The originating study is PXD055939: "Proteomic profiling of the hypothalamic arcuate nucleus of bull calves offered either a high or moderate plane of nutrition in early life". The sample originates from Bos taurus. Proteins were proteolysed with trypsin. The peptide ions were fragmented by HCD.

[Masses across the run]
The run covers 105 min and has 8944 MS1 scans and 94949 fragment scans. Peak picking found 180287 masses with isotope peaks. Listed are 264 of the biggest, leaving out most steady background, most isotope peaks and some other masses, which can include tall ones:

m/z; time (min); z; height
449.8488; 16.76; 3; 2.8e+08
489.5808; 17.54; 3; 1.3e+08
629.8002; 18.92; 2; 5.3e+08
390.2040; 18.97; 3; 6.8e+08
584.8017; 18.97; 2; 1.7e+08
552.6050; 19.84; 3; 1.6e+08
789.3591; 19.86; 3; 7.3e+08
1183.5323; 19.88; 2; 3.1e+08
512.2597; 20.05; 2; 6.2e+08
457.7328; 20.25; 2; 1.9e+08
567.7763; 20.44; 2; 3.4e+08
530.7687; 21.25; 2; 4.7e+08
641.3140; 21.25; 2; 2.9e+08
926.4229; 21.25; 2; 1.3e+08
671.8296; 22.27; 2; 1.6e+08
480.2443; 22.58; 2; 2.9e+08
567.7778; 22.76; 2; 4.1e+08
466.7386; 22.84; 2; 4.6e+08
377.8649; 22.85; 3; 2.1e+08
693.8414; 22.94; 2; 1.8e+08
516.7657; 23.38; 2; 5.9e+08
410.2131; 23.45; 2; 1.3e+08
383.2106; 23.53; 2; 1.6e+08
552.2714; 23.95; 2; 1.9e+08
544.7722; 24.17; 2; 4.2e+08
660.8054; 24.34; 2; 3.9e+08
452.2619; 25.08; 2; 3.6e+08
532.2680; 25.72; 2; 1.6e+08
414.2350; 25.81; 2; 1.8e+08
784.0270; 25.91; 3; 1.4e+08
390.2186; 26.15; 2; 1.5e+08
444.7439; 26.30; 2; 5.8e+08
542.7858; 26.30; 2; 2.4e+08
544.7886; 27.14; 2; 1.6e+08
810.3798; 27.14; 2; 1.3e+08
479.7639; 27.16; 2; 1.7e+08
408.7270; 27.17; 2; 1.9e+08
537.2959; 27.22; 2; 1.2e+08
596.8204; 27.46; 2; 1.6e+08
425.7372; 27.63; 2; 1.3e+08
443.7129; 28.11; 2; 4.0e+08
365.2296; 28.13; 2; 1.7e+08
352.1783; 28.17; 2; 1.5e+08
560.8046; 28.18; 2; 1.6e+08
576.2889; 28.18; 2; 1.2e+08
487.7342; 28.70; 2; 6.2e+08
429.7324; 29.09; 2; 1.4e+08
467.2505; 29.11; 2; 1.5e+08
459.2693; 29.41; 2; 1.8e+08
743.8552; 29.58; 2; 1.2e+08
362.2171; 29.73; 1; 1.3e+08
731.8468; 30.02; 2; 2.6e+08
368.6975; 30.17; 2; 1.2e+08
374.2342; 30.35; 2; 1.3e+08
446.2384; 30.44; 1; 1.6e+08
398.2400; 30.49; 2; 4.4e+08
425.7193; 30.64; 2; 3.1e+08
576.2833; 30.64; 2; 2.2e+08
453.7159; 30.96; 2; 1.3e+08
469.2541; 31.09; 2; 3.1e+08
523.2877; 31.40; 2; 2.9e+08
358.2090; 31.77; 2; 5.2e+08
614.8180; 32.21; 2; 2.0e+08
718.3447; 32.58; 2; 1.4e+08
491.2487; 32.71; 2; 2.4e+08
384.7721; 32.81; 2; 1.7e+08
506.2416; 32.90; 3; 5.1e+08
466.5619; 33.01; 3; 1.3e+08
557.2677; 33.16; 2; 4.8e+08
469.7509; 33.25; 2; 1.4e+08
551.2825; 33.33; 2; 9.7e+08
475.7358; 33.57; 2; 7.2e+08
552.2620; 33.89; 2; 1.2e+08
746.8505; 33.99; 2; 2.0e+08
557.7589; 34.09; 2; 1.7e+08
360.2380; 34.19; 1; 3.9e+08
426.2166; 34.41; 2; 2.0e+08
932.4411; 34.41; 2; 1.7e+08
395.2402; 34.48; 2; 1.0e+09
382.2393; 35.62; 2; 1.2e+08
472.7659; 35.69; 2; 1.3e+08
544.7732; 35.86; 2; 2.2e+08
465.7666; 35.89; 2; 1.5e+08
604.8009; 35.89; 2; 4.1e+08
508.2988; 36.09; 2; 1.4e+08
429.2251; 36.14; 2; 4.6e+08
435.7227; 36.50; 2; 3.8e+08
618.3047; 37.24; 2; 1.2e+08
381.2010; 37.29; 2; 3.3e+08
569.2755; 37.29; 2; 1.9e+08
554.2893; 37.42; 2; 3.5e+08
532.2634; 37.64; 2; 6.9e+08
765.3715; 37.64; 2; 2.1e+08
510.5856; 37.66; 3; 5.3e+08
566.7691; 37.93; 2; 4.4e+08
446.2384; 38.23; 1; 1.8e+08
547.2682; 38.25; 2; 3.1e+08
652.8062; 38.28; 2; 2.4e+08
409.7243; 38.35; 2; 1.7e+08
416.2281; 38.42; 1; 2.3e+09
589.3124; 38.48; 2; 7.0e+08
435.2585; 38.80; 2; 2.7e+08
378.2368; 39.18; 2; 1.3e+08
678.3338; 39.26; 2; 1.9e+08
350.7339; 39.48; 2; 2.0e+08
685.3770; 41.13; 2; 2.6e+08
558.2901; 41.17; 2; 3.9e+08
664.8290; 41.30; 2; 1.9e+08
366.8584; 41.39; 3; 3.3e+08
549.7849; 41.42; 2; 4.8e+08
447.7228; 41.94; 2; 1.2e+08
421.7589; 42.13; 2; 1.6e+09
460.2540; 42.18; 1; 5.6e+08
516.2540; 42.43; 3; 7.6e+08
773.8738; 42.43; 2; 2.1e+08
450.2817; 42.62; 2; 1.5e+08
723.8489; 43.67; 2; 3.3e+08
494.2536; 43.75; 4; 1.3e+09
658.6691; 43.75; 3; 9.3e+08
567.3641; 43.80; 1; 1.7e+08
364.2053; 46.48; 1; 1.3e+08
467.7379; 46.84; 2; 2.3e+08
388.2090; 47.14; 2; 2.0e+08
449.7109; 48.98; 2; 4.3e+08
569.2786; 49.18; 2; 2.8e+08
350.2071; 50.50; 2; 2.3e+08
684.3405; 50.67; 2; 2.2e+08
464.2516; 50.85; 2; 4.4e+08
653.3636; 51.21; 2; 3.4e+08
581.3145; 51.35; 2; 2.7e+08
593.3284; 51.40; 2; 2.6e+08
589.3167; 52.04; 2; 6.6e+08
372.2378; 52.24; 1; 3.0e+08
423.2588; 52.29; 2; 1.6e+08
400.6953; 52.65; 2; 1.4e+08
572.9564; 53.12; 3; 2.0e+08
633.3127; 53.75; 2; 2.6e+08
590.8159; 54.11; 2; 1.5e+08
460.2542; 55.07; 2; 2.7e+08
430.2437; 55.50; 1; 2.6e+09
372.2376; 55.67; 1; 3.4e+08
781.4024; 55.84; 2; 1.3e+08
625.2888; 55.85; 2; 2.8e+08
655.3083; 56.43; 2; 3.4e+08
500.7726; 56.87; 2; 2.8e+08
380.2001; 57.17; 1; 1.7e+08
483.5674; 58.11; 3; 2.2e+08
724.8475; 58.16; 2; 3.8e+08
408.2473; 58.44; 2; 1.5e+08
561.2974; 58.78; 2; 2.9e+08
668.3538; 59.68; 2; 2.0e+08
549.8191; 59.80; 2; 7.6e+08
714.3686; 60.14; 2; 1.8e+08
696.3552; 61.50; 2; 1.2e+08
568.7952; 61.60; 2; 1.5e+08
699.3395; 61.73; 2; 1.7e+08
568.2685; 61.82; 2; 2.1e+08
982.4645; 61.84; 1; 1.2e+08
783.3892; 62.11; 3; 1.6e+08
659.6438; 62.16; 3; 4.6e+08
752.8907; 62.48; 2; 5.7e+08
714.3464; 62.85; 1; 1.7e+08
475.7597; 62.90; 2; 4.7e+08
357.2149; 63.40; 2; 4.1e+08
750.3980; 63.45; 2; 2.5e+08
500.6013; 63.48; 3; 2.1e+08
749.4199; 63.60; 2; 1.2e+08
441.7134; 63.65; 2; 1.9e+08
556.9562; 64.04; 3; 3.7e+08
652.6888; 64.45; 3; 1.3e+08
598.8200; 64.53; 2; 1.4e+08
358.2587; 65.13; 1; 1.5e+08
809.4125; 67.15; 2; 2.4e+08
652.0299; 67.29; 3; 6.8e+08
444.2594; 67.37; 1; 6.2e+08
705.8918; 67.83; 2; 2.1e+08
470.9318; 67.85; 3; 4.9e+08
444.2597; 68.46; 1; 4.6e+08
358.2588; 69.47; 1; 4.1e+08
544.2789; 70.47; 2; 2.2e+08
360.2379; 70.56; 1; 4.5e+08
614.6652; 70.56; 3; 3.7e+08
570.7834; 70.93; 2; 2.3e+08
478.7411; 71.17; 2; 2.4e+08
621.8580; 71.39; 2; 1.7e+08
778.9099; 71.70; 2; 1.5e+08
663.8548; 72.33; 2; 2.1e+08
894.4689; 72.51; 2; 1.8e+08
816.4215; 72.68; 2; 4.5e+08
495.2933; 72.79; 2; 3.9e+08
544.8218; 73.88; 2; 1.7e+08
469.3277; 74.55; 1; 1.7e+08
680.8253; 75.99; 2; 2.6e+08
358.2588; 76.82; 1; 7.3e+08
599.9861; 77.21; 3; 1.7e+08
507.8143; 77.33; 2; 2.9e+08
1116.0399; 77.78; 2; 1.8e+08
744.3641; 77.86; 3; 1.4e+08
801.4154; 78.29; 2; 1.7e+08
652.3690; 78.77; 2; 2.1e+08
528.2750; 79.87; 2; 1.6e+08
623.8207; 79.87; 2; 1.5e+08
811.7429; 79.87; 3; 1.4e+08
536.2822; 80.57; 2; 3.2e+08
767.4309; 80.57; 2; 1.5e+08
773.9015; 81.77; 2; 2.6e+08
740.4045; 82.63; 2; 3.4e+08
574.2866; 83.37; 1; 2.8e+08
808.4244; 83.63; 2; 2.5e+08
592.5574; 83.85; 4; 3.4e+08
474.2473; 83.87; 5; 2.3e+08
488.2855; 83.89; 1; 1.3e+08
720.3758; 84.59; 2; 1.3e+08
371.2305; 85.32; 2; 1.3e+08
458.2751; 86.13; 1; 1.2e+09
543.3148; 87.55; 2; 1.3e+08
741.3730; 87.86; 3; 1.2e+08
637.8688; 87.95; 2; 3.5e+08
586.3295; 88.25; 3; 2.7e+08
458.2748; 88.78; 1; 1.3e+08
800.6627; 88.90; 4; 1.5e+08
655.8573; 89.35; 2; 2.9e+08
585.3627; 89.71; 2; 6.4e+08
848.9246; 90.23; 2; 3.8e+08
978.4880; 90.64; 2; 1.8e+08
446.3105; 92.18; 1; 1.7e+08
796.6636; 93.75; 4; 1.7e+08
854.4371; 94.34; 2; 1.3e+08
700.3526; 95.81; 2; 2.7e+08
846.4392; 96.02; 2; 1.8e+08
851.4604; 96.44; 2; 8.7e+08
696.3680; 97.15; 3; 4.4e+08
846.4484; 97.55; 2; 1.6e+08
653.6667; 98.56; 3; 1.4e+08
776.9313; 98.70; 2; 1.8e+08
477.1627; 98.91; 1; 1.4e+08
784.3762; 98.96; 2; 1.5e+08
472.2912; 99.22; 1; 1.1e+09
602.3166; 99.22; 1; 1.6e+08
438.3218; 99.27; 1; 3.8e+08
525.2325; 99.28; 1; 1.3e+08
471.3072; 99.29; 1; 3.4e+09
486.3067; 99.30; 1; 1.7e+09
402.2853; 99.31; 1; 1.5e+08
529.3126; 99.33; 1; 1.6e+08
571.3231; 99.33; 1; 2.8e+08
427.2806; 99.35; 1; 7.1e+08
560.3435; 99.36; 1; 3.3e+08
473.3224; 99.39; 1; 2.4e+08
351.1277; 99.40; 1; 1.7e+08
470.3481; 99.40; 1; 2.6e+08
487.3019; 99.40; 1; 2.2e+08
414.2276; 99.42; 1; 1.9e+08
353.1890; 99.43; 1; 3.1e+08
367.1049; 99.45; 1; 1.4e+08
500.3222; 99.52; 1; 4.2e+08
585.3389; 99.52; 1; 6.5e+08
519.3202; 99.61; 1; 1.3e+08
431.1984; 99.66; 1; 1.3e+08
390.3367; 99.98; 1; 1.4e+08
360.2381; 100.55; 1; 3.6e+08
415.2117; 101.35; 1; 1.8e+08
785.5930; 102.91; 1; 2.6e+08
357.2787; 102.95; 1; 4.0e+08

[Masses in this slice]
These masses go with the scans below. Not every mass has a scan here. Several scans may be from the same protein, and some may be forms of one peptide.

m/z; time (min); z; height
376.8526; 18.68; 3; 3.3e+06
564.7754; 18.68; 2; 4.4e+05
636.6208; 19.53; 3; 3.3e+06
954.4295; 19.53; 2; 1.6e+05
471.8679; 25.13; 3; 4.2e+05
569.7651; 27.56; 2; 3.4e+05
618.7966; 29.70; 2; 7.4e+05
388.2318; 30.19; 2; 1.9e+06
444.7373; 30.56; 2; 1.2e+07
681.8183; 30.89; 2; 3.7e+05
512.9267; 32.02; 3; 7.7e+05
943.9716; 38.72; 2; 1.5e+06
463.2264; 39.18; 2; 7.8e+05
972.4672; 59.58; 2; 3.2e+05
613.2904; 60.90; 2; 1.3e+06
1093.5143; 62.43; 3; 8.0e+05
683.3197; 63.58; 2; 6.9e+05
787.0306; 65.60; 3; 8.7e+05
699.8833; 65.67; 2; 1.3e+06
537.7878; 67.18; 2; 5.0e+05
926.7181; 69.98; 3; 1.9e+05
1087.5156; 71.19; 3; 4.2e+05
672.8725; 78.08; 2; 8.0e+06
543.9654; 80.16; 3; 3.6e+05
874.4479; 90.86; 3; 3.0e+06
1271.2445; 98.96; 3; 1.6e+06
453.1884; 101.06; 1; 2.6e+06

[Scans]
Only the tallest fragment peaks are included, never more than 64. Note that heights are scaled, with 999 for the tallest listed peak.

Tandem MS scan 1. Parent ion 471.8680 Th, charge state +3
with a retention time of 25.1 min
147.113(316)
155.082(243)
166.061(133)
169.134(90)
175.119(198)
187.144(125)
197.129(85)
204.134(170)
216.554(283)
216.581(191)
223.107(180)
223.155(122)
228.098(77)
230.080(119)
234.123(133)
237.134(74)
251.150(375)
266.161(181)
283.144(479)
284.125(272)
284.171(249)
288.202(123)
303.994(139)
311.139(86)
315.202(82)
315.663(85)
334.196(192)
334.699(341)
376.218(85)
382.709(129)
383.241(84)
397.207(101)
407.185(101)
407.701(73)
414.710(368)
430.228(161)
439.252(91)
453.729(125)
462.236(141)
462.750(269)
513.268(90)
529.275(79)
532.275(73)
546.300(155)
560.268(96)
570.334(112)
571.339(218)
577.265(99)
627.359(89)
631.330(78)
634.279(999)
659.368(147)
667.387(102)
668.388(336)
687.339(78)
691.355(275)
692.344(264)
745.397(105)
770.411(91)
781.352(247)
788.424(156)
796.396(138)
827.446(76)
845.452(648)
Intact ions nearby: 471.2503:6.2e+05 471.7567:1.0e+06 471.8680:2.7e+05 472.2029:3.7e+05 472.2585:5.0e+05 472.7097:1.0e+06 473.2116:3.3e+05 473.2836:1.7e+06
Candidate peptides: unassigned

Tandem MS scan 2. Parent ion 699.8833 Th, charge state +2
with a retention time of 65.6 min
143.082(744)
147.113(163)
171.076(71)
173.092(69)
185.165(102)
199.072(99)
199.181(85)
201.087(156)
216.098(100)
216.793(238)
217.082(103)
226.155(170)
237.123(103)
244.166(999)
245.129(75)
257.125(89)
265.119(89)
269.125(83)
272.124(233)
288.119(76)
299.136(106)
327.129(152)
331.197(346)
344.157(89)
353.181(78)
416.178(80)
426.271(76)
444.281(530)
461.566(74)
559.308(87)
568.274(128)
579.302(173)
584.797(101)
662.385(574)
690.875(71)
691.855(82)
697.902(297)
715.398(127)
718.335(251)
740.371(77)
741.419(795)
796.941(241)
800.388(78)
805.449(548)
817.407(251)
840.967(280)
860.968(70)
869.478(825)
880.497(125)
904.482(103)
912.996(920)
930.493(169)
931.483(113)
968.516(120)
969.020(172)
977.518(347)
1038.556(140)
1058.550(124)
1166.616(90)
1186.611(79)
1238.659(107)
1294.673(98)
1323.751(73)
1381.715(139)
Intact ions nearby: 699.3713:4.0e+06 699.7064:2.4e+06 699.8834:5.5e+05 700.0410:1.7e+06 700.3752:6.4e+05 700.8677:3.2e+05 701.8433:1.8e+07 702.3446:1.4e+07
Candidate peptides:
#1 VLQQLVEEDRLG (confidence 0.90)
Peaks accounted for: y_6 = 718.335; y_7 +V = 817.407; y_8 +L = 930.493; y_9 +Q = 1058.550; y_10 +Q = 1186.611; y_7-NH3 = 800.388; a_2 = 185.165; parent-H2O^2 = 690.875

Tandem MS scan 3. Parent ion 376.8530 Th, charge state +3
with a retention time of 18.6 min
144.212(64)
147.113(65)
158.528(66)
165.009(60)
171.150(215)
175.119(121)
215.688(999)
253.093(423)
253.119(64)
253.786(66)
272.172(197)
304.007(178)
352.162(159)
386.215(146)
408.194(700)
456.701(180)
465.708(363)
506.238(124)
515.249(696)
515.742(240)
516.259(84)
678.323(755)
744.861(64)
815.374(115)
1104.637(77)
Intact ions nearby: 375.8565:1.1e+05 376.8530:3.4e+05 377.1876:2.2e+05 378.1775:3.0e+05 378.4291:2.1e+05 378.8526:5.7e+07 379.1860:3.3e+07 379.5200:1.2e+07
Candidate peptides:
#1 VVDHYENPR (confidence 0.99)
Peaks accounted for: y_1 +R = 175.119; y_2 +P = 272.172; y_3 +N = 386.215; y_5 +YE = 678.323; y_6 +H = 815.374; y_6^2 = 408.194; y_7^2 +D = 465.708; y_7-H2O^2 = 456.701; y_8-H2O^2 = 506.238; a_2 = 171.150; internal DH = 253.093; internal VDH = 352.162

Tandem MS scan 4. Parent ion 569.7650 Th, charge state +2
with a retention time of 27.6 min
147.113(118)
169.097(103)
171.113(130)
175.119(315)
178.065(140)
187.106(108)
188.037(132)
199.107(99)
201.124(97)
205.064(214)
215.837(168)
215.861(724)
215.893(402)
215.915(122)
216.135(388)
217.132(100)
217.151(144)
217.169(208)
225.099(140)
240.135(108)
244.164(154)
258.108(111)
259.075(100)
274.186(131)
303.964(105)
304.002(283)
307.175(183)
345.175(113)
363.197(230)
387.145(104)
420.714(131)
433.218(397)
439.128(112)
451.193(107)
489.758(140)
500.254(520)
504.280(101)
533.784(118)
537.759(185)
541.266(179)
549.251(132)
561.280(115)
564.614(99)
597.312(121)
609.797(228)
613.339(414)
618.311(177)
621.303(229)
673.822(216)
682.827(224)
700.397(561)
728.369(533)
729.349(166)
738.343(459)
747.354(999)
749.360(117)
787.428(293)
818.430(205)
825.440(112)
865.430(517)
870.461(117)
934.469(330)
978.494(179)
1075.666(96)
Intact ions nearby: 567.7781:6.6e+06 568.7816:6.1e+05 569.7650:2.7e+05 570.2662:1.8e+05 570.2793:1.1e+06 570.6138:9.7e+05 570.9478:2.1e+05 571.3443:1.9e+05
Candidate peptides:
#1 GM(+15.99)M(+15.99)SPVTEVR (confidence 0.90)
Peaks accounted for: y_1 +R = 175.119; y_2 +V = 274.186; y_4 +TE = 504.280; y_6 +PV = 700.397; y_7 +S = 787.428; y_8 +M(+15.99) = 934.469; b_2 +GM(+15.99) = 205.064; b_4 +M(+15.99)S = 439.128

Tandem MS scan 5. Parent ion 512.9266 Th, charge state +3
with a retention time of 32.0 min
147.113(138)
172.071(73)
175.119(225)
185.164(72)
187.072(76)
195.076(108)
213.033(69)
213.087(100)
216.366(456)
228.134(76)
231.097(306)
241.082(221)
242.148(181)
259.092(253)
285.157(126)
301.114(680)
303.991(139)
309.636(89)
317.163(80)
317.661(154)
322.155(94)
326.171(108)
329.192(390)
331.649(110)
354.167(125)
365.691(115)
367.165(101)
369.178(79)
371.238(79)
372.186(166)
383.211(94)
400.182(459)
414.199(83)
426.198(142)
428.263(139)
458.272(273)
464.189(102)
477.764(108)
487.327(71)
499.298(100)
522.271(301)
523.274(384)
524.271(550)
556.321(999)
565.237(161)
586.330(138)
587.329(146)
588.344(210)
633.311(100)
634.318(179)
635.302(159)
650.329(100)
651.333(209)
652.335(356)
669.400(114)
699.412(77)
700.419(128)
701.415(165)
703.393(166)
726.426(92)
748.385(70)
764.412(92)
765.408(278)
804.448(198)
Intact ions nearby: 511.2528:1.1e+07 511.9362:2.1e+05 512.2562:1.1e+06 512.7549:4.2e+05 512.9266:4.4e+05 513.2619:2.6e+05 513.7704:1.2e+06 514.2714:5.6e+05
Candidate peptides:
#1 PNHDTPATDTVQLK (confidence 0.85)
Peaks accounted for: y_1 +K = 147.113; y_4 +VQL = 487.327; y_6 +DT = 703.393; y_7 +T = 804.448; b_4 = 464.189; b_5 +T = 565.237; b_6^2 +P = 331.649; b_7^2 +A = 367.165; y_9-H2O^2 = 477.764; b_2-NH3 = 195.076

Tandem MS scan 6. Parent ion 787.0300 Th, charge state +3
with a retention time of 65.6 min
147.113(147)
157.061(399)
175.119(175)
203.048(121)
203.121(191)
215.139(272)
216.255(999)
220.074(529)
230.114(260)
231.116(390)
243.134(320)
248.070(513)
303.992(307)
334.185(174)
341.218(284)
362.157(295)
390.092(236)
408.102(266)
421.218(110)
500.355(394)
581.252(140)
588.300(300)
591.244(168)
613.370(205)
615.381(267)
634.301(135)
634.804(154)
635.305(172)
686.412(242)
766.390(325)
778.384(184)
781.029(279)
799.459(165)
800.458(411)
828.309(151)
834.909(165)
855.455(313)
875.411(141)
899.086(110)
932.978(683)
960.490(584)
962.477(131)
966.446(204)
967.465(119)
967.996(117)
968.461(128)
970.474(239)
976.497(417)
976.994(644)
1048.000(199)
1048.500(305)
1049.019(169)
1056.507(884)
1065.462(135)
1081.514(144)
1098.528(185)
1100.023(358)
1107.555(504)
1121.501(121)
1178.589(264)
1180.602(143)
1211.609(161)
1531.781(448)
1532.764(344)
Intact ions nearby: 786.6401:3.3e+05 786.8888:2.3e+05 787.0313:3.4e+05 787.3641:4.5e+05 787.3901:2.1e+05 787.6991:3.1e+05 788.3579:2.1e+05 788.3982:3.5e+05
Candidate peptides:
#1 C(+57.02)SC(+57.02)SPVHPQQAFC(+57.02)NADIVIR (confidence 0.99)
Peaks accounted for: y_1 +R = 175.119; y_4 +IVI = 500.355; y_5 +D = 615.381; y_6 +A = 686.412; y_7 +N = 800.458; y_8 +C(+57.02) = 960.490; y_9 +F = 1107.555; y_10 +A = 1178.589; y_13 +PQQ = 1531.781; y_13^2 = 766.390; y_14^2 +H = 834.909; y_16^2 +PV = 932.978; y_17^2 +S = 976.497; y_18^2 +C(+57.02) = 1056.507; y_19^2 +S = 1100.023; b_2 +C(+57.02)S = 248.070; b_3 +C(+57.02) = 408.102; b_7 = 828.309; b_10^2 +PQQ = 591.244; y_17-NH3^2 = 967.996; y_18-NH3^2 = 1048.000; b_3-H2O = 390.092; a_2 = 220.074; parent-H2O^3 = 781.029; internal PVH = 334.185; internal SPVH = 421.218; y_17^2+i = 976.994; y_18-NH3^2+i = 1048.500

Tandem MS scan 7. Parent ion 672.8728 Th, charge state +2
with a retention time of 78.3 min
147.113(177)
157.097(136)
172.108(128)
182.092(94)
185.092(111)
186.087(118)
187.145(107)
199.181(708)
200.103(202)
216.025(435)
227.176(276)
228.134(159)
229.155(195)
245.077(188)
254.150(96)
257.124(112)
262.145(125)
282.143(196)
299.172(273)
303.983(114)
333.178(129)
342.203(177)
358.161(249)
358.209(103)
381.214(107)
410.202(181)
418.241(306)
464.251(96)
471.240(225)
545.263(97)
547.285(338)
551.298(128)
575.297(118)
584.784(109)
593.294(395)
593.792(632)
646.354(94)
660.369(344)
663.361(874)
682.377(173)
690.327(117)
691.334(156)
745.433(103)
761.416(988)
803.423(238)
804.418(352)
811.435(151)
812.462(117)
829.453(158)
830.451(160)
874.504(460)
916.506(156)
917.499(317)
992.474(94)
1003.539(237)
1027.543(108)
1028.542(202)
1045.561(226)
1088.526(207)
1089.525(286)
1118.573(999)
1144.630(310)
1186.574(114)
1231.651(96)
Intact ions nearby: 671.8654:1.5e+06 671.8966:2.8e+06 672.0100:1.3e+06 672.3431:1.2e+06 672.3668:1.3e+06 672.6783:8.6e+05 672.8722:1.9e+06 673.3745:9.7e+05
Candidate peptides:
#1 LLDELTLEGVSR (confidence 0.99)
Peaks accounted for: y_4 = 418.241; y_5 +E = 547.285; y_6 +L = 660.369; y_7 +T = 761.416; y_7^2 = 381.214; y_8 +L = 874.504; y_9 +E = 1003.539; y_10 +D = 1118.573; y_11 +L = 1231.651; b_2 +LL = 227.176; b_3 +D = 342.203; b_4 +E = 471.240; a_2 = 199.181; internal LDE = 358.161

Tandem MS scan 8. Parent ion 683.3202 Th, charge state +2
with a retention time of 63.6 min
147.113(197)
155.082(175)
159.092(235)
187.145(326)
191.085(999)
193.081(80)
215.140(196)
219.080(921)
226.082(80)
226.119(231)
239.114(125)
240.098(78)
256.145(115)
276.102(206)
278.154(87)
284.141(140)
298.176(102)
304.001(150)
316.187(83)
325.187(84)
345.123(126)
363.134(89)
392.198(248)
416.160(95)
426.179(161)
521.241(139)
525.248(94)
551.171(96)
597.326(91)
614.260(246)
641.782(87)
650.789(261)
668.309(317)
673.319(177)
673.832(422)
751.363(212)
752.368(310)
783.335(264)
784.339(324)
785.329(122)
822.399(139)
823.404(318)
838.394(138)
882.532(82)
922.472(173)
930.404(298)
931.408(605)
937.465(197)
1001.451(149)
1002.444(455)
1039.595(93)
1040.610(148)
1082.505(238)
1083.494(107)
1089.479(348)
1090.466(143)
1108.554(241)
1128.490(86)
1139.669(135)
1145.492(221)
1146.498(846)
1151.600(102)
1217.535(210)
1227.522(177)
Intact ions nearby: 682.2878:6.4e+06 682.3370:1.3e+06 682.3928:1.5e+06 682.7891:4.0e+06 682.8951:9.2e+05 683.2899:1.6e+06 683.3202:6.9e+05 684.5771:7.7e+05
Candidate peptides: unassigned

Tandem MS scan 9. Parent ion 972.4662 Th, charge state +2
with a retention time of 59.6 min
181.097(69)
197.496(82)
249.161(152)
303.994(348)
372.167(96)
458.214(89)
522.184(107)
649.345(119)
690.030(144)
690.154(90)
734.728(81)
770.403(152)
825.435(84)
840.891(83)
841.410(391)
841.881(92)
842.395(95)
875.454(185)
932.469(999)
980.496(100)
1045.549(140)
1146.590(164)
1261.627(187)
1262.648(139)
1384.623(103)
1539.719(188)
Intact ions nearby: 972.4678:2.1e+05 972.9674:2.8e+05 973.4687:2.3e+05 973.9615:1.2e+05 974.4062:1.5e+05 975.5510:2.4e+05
Candidate peptides:
#1 LYQDYDTIGPEGGSLTSK (confidence 0.90)
Peaks accounted for: y_7 = 649.345; y_9 +PE = 875.454; y_10 +G = 932.469; y_11 +I = 1045.549; y_12 +T = 1146.590; y_13 +D = 1261.627; y_15 +DY = 1539.719; a_2 = 249.161; internal QDYD = 522.184

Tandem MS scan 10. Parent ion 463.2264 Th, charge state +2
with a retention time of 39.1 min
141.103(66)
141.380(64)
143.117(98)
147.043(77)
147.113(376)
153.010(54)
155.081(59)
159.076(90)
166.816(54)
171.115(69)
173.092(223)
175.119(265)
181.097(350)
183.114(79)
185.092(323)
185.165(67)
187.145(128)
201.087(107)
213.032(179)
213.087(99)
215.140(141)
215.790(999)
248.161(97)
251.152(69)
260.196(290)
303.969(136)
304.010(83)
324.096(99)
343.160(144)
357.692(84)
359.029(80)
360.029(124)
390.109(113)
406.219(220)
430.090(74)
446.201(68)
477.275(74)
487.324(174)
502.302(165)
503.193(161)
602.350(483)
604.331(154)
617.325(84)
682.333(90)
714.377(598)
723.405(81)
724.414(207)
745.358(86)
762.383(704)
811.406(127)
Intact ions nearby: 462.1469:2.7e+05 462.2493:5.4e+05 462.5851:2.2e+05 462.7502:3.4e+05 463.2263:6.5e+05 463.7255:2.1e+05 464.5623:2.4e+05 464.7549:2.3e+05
Candidate peptides:
#1 YC(+57.02)DNLLK (confidence 0.99)
Peaks accounted for: y_1 +K = 147.113; y_2 +L = 260.196; y_4 +NL = 487.324; y_5 +D = 602.350; y_6 +C(+57.02) = 762.383; y_6-NH3 = 745.358; internal DNL = 343.160; internal C(+57.02)DN = 390.109; internal C(+57.02)DNL = 503.193

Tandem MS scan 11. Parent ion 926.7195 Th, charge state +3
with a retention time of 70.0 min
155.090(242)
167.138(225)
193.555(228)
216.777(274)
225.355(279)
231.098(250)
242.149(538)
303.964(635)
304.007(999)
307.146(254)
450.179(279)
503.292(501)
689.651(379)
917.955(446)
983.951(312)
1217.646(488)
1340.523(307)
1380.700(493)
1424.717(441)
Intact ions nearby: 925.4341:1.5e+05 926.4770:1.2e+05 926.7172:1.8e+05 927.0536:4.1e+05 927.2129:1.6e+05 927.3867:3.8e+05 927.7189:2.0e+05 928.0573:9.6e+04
Candidate peptides: no confident match

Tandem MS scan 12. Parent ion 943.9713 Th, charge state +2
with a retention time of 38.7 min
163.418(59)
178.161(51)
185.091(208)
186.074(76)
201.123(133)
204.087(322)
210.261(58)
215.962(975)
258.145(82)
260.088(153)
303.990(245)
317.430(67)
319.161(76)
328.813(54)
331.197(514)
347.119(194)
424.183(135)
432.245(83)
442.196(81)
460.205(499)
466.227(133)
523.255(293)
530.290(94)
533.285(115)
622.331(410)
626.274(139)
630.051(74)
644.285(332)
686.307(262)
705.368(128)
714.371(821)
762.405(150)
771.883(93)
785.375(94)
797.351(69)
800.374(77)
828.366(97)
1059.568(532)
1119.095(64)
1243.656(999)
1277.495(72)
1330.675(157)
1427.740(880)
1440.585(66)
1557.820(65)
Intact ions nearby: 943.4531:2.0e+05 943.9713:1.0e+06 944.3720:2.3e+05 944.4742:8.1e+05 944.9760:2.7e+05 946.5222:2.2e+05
Candidate peptides:
#1 LSSGDPSPSPSLTQTTPSK (confidence 0.99)
Peaks accounted for: y_3 +PSK = 331.197; y_4 +T = 432.245; y_5 +T = 533.285; y_7 +TQ = 762.405; y_10 +PSL = 1059.568; y_10^2 = 530.290; y_12 +PS = 1243.656; y_12^2 = 622.331; y_13 +S = 1330.675; y_14 +P = 1427.740; y_14^2 = 714.371; y_15^2 +D = 771.883; b_2 +LS = 201.123; b_5 +SGD = 460.205; b_7 +PS = 644.285; b_9 +PS = 828.366; y_14-H2O^2 = 705.368; b_5-H2O = 442.196; b_7-H2O = 626.274; a_9 = 800.374; internal PS = 185.091; internal SGD = 260.088; internal SSGD = 347.119; internal PSPSP = 466.227

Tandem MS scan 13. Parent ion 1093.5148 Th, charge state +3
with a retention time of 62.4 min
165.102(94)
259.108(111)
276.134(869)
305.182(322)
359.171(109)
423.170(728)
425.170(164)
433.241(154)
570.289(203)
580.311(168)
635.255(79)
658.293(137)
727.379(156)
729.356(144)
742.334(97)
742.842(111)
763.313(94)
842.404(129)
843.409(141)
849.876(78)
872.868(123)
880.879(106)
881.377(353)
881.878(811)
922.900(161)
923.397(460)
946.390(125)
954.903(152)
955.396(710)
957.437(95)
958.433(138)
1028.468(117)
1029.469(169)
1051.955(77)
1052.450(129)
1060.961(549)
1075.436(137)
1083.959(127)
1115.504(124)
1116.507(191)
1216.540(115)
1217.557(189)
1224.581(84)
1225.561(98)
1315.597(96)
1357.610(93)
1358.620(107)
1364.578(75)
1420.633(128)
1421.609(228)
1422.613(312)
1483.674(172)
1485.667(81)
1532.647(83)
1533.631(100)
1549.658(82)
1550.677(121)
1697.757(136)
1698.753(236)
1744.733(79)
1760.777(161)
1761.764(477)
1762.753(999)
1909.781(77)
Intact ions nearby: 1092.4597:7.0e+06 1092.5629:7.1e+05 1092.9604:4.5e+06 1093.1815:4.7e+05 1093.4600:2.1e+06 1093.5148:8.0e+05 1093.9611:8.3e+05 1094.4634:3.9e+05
Candidate peptides: not identified

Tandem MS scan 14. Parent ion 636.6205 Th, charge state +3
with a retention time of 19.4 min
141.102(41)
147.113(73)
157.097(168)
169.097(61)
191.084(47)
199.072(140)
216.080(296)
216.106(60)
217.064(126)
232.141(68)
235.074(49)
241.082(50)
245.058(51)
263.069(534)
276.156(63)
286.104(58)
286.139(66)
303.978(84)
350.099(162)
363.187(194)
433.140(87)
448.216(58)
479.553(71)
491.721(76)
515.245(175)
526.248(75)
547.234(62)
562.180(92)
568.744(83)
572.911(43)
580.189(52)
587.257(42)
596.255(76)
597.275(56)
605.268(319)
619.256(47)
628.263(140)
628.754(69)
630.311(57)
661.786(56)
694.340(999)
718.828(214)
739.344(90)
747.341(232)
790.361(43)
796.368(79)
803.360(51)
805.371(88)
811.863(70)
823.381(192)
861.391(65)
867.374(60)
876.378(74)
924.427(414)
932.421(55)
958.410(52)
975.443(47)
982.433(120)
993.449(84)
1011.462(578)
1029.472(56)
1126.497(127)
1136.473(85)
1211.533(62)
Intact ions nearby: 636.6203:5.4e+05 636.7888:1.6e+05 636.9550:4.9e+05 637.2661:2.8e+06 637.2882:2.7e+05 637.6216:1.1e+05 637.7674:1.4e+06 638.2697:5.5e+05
Candidate peptides:
#1 GVEEGPQTQGEGPGHSEGR (confidence 0.99)
Peaks accounted for: y_2 +GR = 232.141; y_4 +SE = 448.216; y_7 +PGH = 739.344; y_8 +G = 796.368; y_10 +GE = 982.433; y_10^2 = 491.721; y_12 +TQ = 1211.533; y_14^2 +PQ = 718.828; y_15^2 +G = 747.341; y_16^2 +E = 811.863; y_17^2 +E = 876.378; b_2 +GV = 157.097; b_3 +E = 286.139; b_18^2 = 867.374; y_11-NH3^2 = 547.234; y_12-H2O^2 = 597.275; y_13-NH3^2 = 661.786
Probable co-eluting peptide: M(+15.99)DSTEPAYSEK, 2+, precursor 637.27. Ions: y_1 = 147.113; b_2 = 263.069; y_2 = 276.156; b_3 = 350.099; y_3 = 363.187; y_4 = 526.248; b_5 = 580.189; y_6 = 694.340; y_7 = 823.381; y_8 = 924.427; y_9 = 1011.462; y_10 = 1126.497

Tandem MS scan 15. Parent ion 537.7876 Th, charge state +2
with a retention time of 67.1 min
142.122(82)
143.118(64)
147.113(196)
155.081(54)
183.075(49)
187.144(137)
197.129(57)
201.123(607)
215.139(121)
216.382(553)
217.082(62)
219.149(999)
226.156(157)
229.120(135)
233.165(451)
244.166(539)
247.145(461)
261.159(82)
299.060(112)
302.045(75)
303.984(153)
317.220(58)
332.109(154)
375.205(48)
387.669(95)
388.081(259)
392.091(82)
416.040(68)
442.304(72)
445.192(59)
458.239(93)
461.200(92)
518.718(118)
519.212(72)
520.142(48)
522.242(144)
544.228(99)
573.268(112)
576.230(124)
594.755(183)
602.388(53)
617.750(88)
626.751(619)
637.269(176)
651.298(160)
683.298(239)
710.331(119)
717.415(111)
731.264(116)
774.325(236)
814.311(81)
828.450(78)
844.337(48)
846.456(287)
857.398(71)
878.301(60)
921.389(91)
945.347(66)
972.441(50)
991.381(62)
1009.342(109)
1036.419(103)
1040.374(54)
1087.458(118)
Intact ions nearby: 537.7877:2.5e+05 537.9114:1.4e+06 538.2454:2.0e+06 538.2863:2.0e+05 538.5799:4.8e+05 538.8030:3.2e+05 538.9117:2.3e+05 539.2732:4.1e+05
Candidate peptides:
#1 DIEDTLAGIK (confidence 0.90)
Peaks accounted for: y_1 +K = 147.113; y_3 +GI = 317.220; y_6 +TLA = 602.388; y_7 +D = 717.415; y_8 +E = 846.456; b_2 +DI = 229.120; y_8-H2O = 828.450; a_2 = 201.123

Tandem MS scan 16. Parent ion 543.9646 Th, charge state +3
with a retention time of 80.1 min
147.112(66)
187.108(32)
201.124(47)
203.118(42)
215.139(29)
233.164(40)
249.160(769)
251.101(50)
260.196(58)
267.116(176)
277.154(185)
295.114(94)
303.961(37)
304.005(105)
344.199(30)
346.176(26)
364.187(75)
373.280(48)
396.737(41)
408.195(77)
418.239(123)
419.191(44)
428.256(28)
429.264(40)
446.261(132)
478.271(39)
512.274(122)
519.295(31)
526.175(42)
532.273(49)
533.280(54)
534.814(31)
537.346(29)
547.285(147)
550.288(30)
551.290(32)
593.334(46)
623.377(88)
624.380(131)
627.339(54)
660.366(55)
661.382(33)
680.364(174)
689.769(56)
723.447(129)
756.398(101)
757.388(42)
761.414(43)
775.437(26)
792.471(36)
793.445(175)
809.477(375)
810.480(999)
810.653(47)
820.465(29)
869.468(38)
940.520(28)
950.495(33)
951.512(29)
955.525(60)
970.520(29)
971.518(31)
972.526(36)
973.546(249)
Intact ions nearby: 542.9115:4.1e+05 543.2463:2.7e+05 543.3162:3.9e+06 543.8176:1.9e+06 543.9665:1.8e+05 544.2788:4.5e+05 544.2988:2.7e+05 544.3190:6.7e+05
Relative to scan 7, the neutral mass is about 285.14 Da heavier. The peaks in common include that scan's y_4, y_5, y_6 and y_7. Moved by the same mass: that scan's b_3 to 627.339 (b_5 here), b_4 to 756.398 (b_6 here).
Candidate peptides:
#1 ERLLDELTLEGVSR (confidence 0.90)
Peaks accounted for: y_4 = 418.239; y_5 +E = 547.285; y_6 +L = 660.366; y_7 +T = 761.414; b_5 = 627.339; b_6 +E = 756.398; b_7 +L = 869.468; b_8 +T = 970.520; y_3-NH3 = 344.199; b_8+i = 971.518; b_8+2i = 972.526
Probable co-eluting peptide: LYSVSYLLK, 2+, precursor 543.32. Ions: y_1 = 147.112; y_2 = 260.196; b_2 = 277.154; b_3 = 364.187; y_3 = 373.280; b_5 = 550.288; y_5 = 623.377; y_7 = 809.477

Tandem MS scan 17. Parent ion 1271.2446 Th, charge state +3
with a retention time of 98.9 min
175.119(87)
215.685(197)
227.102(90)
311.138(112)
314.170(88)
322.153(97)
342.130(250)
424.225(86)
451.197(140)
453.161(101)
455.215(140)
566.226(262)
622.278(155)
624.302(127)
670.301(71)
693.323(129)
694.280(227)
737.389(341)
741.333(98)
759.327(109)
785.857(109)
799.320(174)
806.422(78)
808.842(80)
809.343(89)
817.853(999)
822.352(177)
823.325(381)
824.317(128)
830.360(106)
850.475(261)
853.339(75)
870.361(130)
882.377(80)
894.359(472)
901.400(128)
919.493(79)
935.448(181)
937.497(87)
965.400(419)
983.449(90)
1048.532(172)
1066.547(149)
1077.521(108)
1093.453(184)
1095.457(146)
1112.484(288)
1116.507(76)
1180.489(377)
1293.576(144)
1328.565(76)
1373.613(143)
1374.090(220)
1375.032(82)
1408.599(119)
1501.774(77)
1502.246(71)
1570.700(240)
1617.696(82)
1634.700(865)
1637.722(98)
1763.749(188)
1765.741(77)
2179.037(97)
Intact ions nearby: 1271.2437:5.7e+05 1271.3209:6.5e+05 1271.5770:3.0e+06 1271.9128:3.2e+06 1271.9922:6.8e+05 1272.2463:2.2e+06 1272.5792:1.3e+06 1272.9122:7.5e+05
Candidate peptides:
#1 YFLAELLSEPNQTENDALEPEDLSQAAEQDEM(+15.99)R (confidence 0.99)
Peaks accounted for: y_1 +R = 175.119; y_2 +M(+15.99) = 322.153; y_3 +E = 451.197; y_4 +D = 566.226; y_5 +Q = 694.280; y_6 +E = 823.325; y_7 +A = 894.359; y_8 +A = 965.400; y_9 +Q = 1093.453; y_10 +S = 1180.489; y_11 +L = 1293.576; y_12 +D = 1408.599; y_14 +PE = 1634.700; y_14^2 = 817.853; y_15 +E = 1763.749; y_15^2 = 882.377; b_2 +YF = 311.138; b_3 +L = 424.225; b_5 +AE = 624.302; b_6 +L = 737.389; b_7 +L = 850.475; b_8 +S = 937.497; b_9 +E = 1066.547; y_6-CH4SO = 759.327; y_7-CH4SO = 830.360; y_8-CH4SO = 901.400; y_14-CH4SO = 1570.700; y_14-CH4SO^2 = 785.857; y_14-H2O^2 = 808.842; y_14-NH3^2 = 809.343; b_8-H2O = 919.493; b_9-H2O = 1048.532; internal EP = 227.102; internal LAE = 314.170; internal PED = 342.130; internal PEDL = 455.215; internal PEDLSQ = 670.301

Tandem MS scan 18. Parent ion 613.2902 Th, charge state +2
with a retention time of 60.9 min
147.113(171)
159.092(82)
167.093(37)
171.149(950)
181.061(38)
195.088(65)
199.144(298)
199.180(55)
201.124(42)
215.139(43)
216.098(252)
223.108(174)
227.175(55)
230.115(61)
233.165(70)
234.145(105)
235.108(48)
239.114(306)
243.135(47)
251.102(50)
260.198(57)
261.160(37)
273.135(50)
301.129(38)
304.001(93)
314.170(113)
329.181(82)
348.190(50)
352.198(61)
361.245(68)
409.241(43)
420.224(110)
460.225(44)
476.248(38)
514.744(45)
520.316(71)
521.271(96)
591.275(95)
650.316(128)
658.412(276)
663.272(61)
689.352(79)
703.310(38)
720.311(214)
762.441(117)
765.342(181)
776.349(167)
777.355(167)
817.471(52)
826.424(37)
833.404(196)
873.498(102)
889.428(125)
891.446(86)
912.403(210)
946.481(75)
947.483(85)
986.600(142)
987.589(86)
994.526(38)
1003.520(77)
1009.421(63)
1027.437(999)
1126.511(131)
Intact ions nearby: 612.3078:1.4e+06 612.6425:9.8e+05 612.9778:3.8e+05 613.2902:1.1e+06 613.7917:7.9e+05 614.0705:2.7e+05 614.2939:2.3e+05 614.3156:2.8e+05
Candidate peptides:
#1 VVDFDETWSK (confidence 0.99)
Peaks accounted for: y_1 +K = 147.113; y_2 +S = 234.145; y_3 +W = 420.224; y_4 +T = 521.271; y_5 +E = 650.316; y_6 +D = 765.342; y_7 +F = 912.403; y_8 +D = 1027.437; y_9 +V = 1126.511; b_2 +VV = 199.144; b_3 +D = 314.170; y_8-H2O = 1009.421; a_2 = 171.149; imm. W = 159.092

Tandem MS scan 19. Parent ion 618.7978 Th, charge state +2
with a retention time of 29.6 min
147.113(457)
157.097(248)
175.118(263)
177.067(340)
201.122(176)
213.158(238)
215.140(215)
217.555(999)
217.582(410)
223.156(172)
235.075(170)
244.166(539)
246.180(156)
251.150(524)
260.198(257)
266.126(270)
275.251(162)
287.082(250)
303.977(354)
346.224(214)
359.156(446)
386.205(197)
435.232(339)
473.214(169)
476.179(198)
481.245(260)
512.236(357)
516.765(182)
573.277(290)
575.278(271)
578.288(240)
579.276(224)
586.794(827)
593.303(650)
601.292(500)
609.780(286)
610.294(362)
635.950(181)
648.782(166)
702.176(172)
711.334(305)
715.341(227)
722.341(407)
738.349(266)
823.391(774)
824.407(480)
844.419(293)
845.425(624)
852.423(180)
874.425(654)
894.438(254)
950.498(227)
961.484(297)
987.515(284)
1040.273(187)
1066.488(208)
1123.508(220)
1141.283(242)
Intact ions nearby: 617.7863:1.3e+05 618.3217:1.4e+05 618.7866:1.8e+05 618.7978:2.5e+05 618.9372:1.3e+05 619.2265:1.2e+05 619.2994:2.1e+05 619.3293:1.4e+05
Candidate peptides:
#1 LGDGATESAPYR (confidence 0.99)
Peaks accounted for: y_1 +R = 175.118; y_3 +PY = 435.232; y_5 +SA = 593.303; y_6 +E = 722.341; y_7 +T = 823.391; y_8 +A = 894.438; y_10 +DG = 1066.488; y_11 +G = 1123.508; parent-H2O^2 = 609.780; parent-NH3^2 = 610.294

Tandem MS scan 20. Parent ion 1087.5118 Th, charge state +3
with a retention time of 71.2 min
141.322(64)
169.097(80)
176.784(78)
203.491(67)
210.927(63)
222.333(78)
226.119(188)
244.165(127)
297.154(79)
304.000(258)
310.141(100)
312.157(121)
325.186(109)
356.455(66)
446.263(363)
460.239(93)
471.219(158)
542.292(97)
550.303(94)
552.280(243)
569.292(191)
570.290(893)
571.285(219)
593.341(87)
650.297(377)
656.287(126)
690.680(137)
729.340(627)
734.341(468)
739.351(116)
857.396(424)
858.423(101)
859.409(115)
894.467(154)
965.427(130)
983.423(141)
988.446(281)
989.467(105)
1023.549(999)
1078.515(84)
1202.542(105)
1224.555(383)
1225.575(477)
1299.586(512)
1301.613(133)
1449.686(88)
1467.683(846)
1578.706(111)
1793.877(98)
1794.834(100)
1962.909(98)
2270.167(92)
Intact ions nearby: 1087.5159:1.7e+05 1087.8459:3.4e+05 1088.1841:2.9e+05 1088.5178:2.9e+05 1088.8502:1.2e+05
Candidate peptides:
#1 TGSPQVPAGVSDEPETLQPAPDVMGAPGDSEPK (confidence 0.90)
Peaks accounted for: y_2 +PK = 244.165; y_4 +SE = 460.239; y_7 +PGD = 729.340; y_9 +GA = 857.396; y_10 +M = 988.446; y_12 +DV = 1202.542; y_13 +P = 1299.586; y_13^2 = 650.297; y_15 +PA = 1467.683; y_15^2 = 734.341; b_5 = 471.219; b_6 +V = 570.290; b_10 = 894.467; b_13 +SDE = 1225.575; b_18 = 1793.877; y_15-H2O = 1449.686; y_16-NH3 = 1578.706; y_24-H2O^2 = 1224.555; b_6-H2O = 552.280; b_12-H2O = 1078.515; a_6 = 542.292; internal PA = 169.097; internal PQ = 226.119; internal QPA = 297.154; internal PDV = 312.157; internal PQV = 325.186; internal PETLQ = 569.292

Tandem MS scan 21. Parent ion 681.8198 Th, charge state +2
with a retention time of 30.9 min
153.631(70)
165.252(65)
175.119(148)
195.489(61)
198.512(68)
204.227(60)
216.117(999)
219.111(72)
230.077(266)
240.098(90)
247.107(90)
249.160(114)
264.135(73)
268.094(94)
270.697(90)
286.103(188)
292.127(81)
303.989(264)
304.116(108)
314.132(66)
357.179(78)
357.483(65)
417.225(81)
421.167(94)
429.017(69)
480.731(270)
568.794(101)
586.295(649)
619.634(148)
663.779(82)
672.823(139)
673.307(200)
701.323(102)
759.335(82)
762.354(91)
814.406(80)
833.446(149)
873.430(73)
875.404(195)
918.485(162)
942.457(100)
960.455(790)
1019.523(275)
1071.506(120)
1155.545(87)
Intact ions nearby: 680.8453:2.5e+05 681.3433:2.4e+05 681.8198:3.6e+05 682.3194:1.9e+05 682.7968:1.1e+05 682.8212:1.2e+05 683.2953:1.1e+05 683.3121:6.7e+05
Candidate peptides:
#1 QYEQLDPGEQR (confidence 0.99)
Peaks accounted for: y_1 +R = 175.119; y_5 = 586.295; y_6 +D = 701.323; y_7 +L = 814.406; y_8 +Q = 942.457; y_9 +E = 1071.506; b_2 +QY = 292.127; b_3 +E = 421.167; b_6-H2O = 759.335; a_2 = 264.135; parent-H2O^2 = 672.823; parent-NH3^2 = 673.307; internal QLD = 357.179

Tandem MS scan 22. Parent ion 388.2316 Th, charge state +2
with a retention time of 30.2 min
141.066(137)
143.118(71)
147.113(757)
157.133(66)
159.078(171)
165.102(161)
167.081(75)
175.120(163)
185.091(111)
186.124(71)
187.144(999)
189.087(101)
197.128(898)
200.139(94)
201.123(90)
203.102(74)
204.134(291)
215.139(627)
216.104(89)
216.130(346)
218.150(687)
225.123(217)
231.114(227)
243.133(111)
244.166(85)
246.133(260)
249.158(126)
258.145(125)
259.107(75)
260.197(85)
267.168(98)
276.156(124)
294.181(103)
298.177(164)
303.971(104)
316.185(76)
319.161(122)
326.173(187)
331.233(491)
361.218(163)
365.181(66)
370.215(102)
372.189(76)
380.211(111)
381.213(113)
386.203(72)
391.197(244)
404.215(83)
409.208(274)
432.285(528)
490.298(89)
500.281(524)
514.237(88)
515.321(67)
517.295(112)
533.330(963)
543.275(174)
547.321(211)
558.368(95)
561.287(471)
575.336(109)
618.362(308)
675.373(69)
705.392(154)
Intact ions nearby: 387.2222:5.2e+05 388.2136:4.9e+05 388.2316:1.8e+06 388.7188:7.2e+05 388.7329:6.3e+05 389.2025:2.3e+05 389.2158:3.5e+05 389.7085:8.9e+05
Candidate peptides:
#1 ELTTLAK (confidence 0.98)
Peaks accounted for: y_1 +K = 147.113; y_2 +A = 218.150; y_3 +L = 331.233; y_4 +T = 432.285; y_5 +T = 533.330; y_5^2 = 267.168; b_2 +EL = 243.133; y_2-H2O = 200.139; y_2-NH3 = 201.123; y_5-H2O = 515.321; b_2-H2O = 225.123; b_3-H2O = 326.173; a_2 = 215.139; a_3 = 316.185

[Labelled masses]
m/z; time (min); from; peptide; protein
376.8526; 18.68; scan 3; VVDHYENPR; ISCU
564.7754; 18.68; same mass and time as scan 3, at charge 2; VVDHYENPR; ISCU
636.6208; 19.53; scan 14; GVEEGPQTQGEGPGHSEGR; PRRT2
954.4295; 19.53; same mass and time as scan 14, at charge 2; GVEEGPQTQGEGPGHSEGR; PRRT2
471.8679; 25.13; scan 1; not assigned; -
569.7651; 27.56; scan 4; GM(+15.99)M(+15.99)SPVTEVR; ECPAS
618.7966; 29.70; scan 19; LGDGATESAPYR; SLC25A27
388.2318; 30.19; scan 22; ELTTLAK; UMPS
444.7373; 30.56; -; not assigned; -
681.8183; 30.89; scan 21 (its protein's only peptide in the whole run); QYEQLDPGEQR; AMZ2 (rests on one peptide)
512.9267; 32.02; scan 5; PNHDTPATDTVQLK; PLEKHA5
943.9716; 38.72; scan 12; LSSGDPSPSPSLTQTTPSK; EYA3
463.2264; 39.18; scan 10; YC(+57.02)DNLLK; CUL2
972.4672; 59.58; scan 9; LYQDYDTIGPEGGSLTSK; ANK1
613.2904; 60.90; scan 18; VVDFDETWSK; CUL2
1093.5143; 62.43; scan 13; not assigned; -
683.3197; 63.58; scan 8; not assigned; -
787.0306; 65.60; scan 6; C(+57.02)SC(+57.02)SPVHPQQAFC(+57.02)NADIVIR; TIMP2
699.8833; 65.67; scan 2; VLQQLVEEDRLG; PRRT2
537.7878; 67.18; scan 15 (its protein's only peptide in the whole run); DIEDTLAGIK; MICU2 (rests on one peptide)
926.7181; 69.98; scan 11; not assigned; -
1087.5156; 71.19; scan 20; TGSPQVPAGVSDEPETLQPAPDVMGAPGDSEPK; PRRT2
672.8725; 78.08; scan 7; LLDELTLEGVSR; SIRT2
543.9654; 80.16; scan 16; ERLLDELTLEGVSR; SIRT2
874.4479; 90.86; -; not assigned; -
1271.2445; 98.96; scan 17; YFLAELLSEPNQTENDALEPEDLSQAAEQDEM(+15.99)R; SST
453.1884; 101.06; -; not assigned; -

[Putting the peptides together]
- Scans 2, 14 and 20: 3 peptides of PAXIP1 associated glutamate rich protein 1 (PRRT2, A0AAA9TQS6). These scans cover residues 88-139 and 299-310 of its 474 residues.
- Scans 7 and 16: 2 peptides of NAD-dependent protein deacetylase sirtuin-2 (SIRT2, F6QK60). These scans cover residues 123-136 of its 457 residues.
- Scans 10 and 18: 2 peptides of Cullin-2 (CUL2, Q08DE9). These scans cover residues 7-16 and 394-400 of its 745 residues.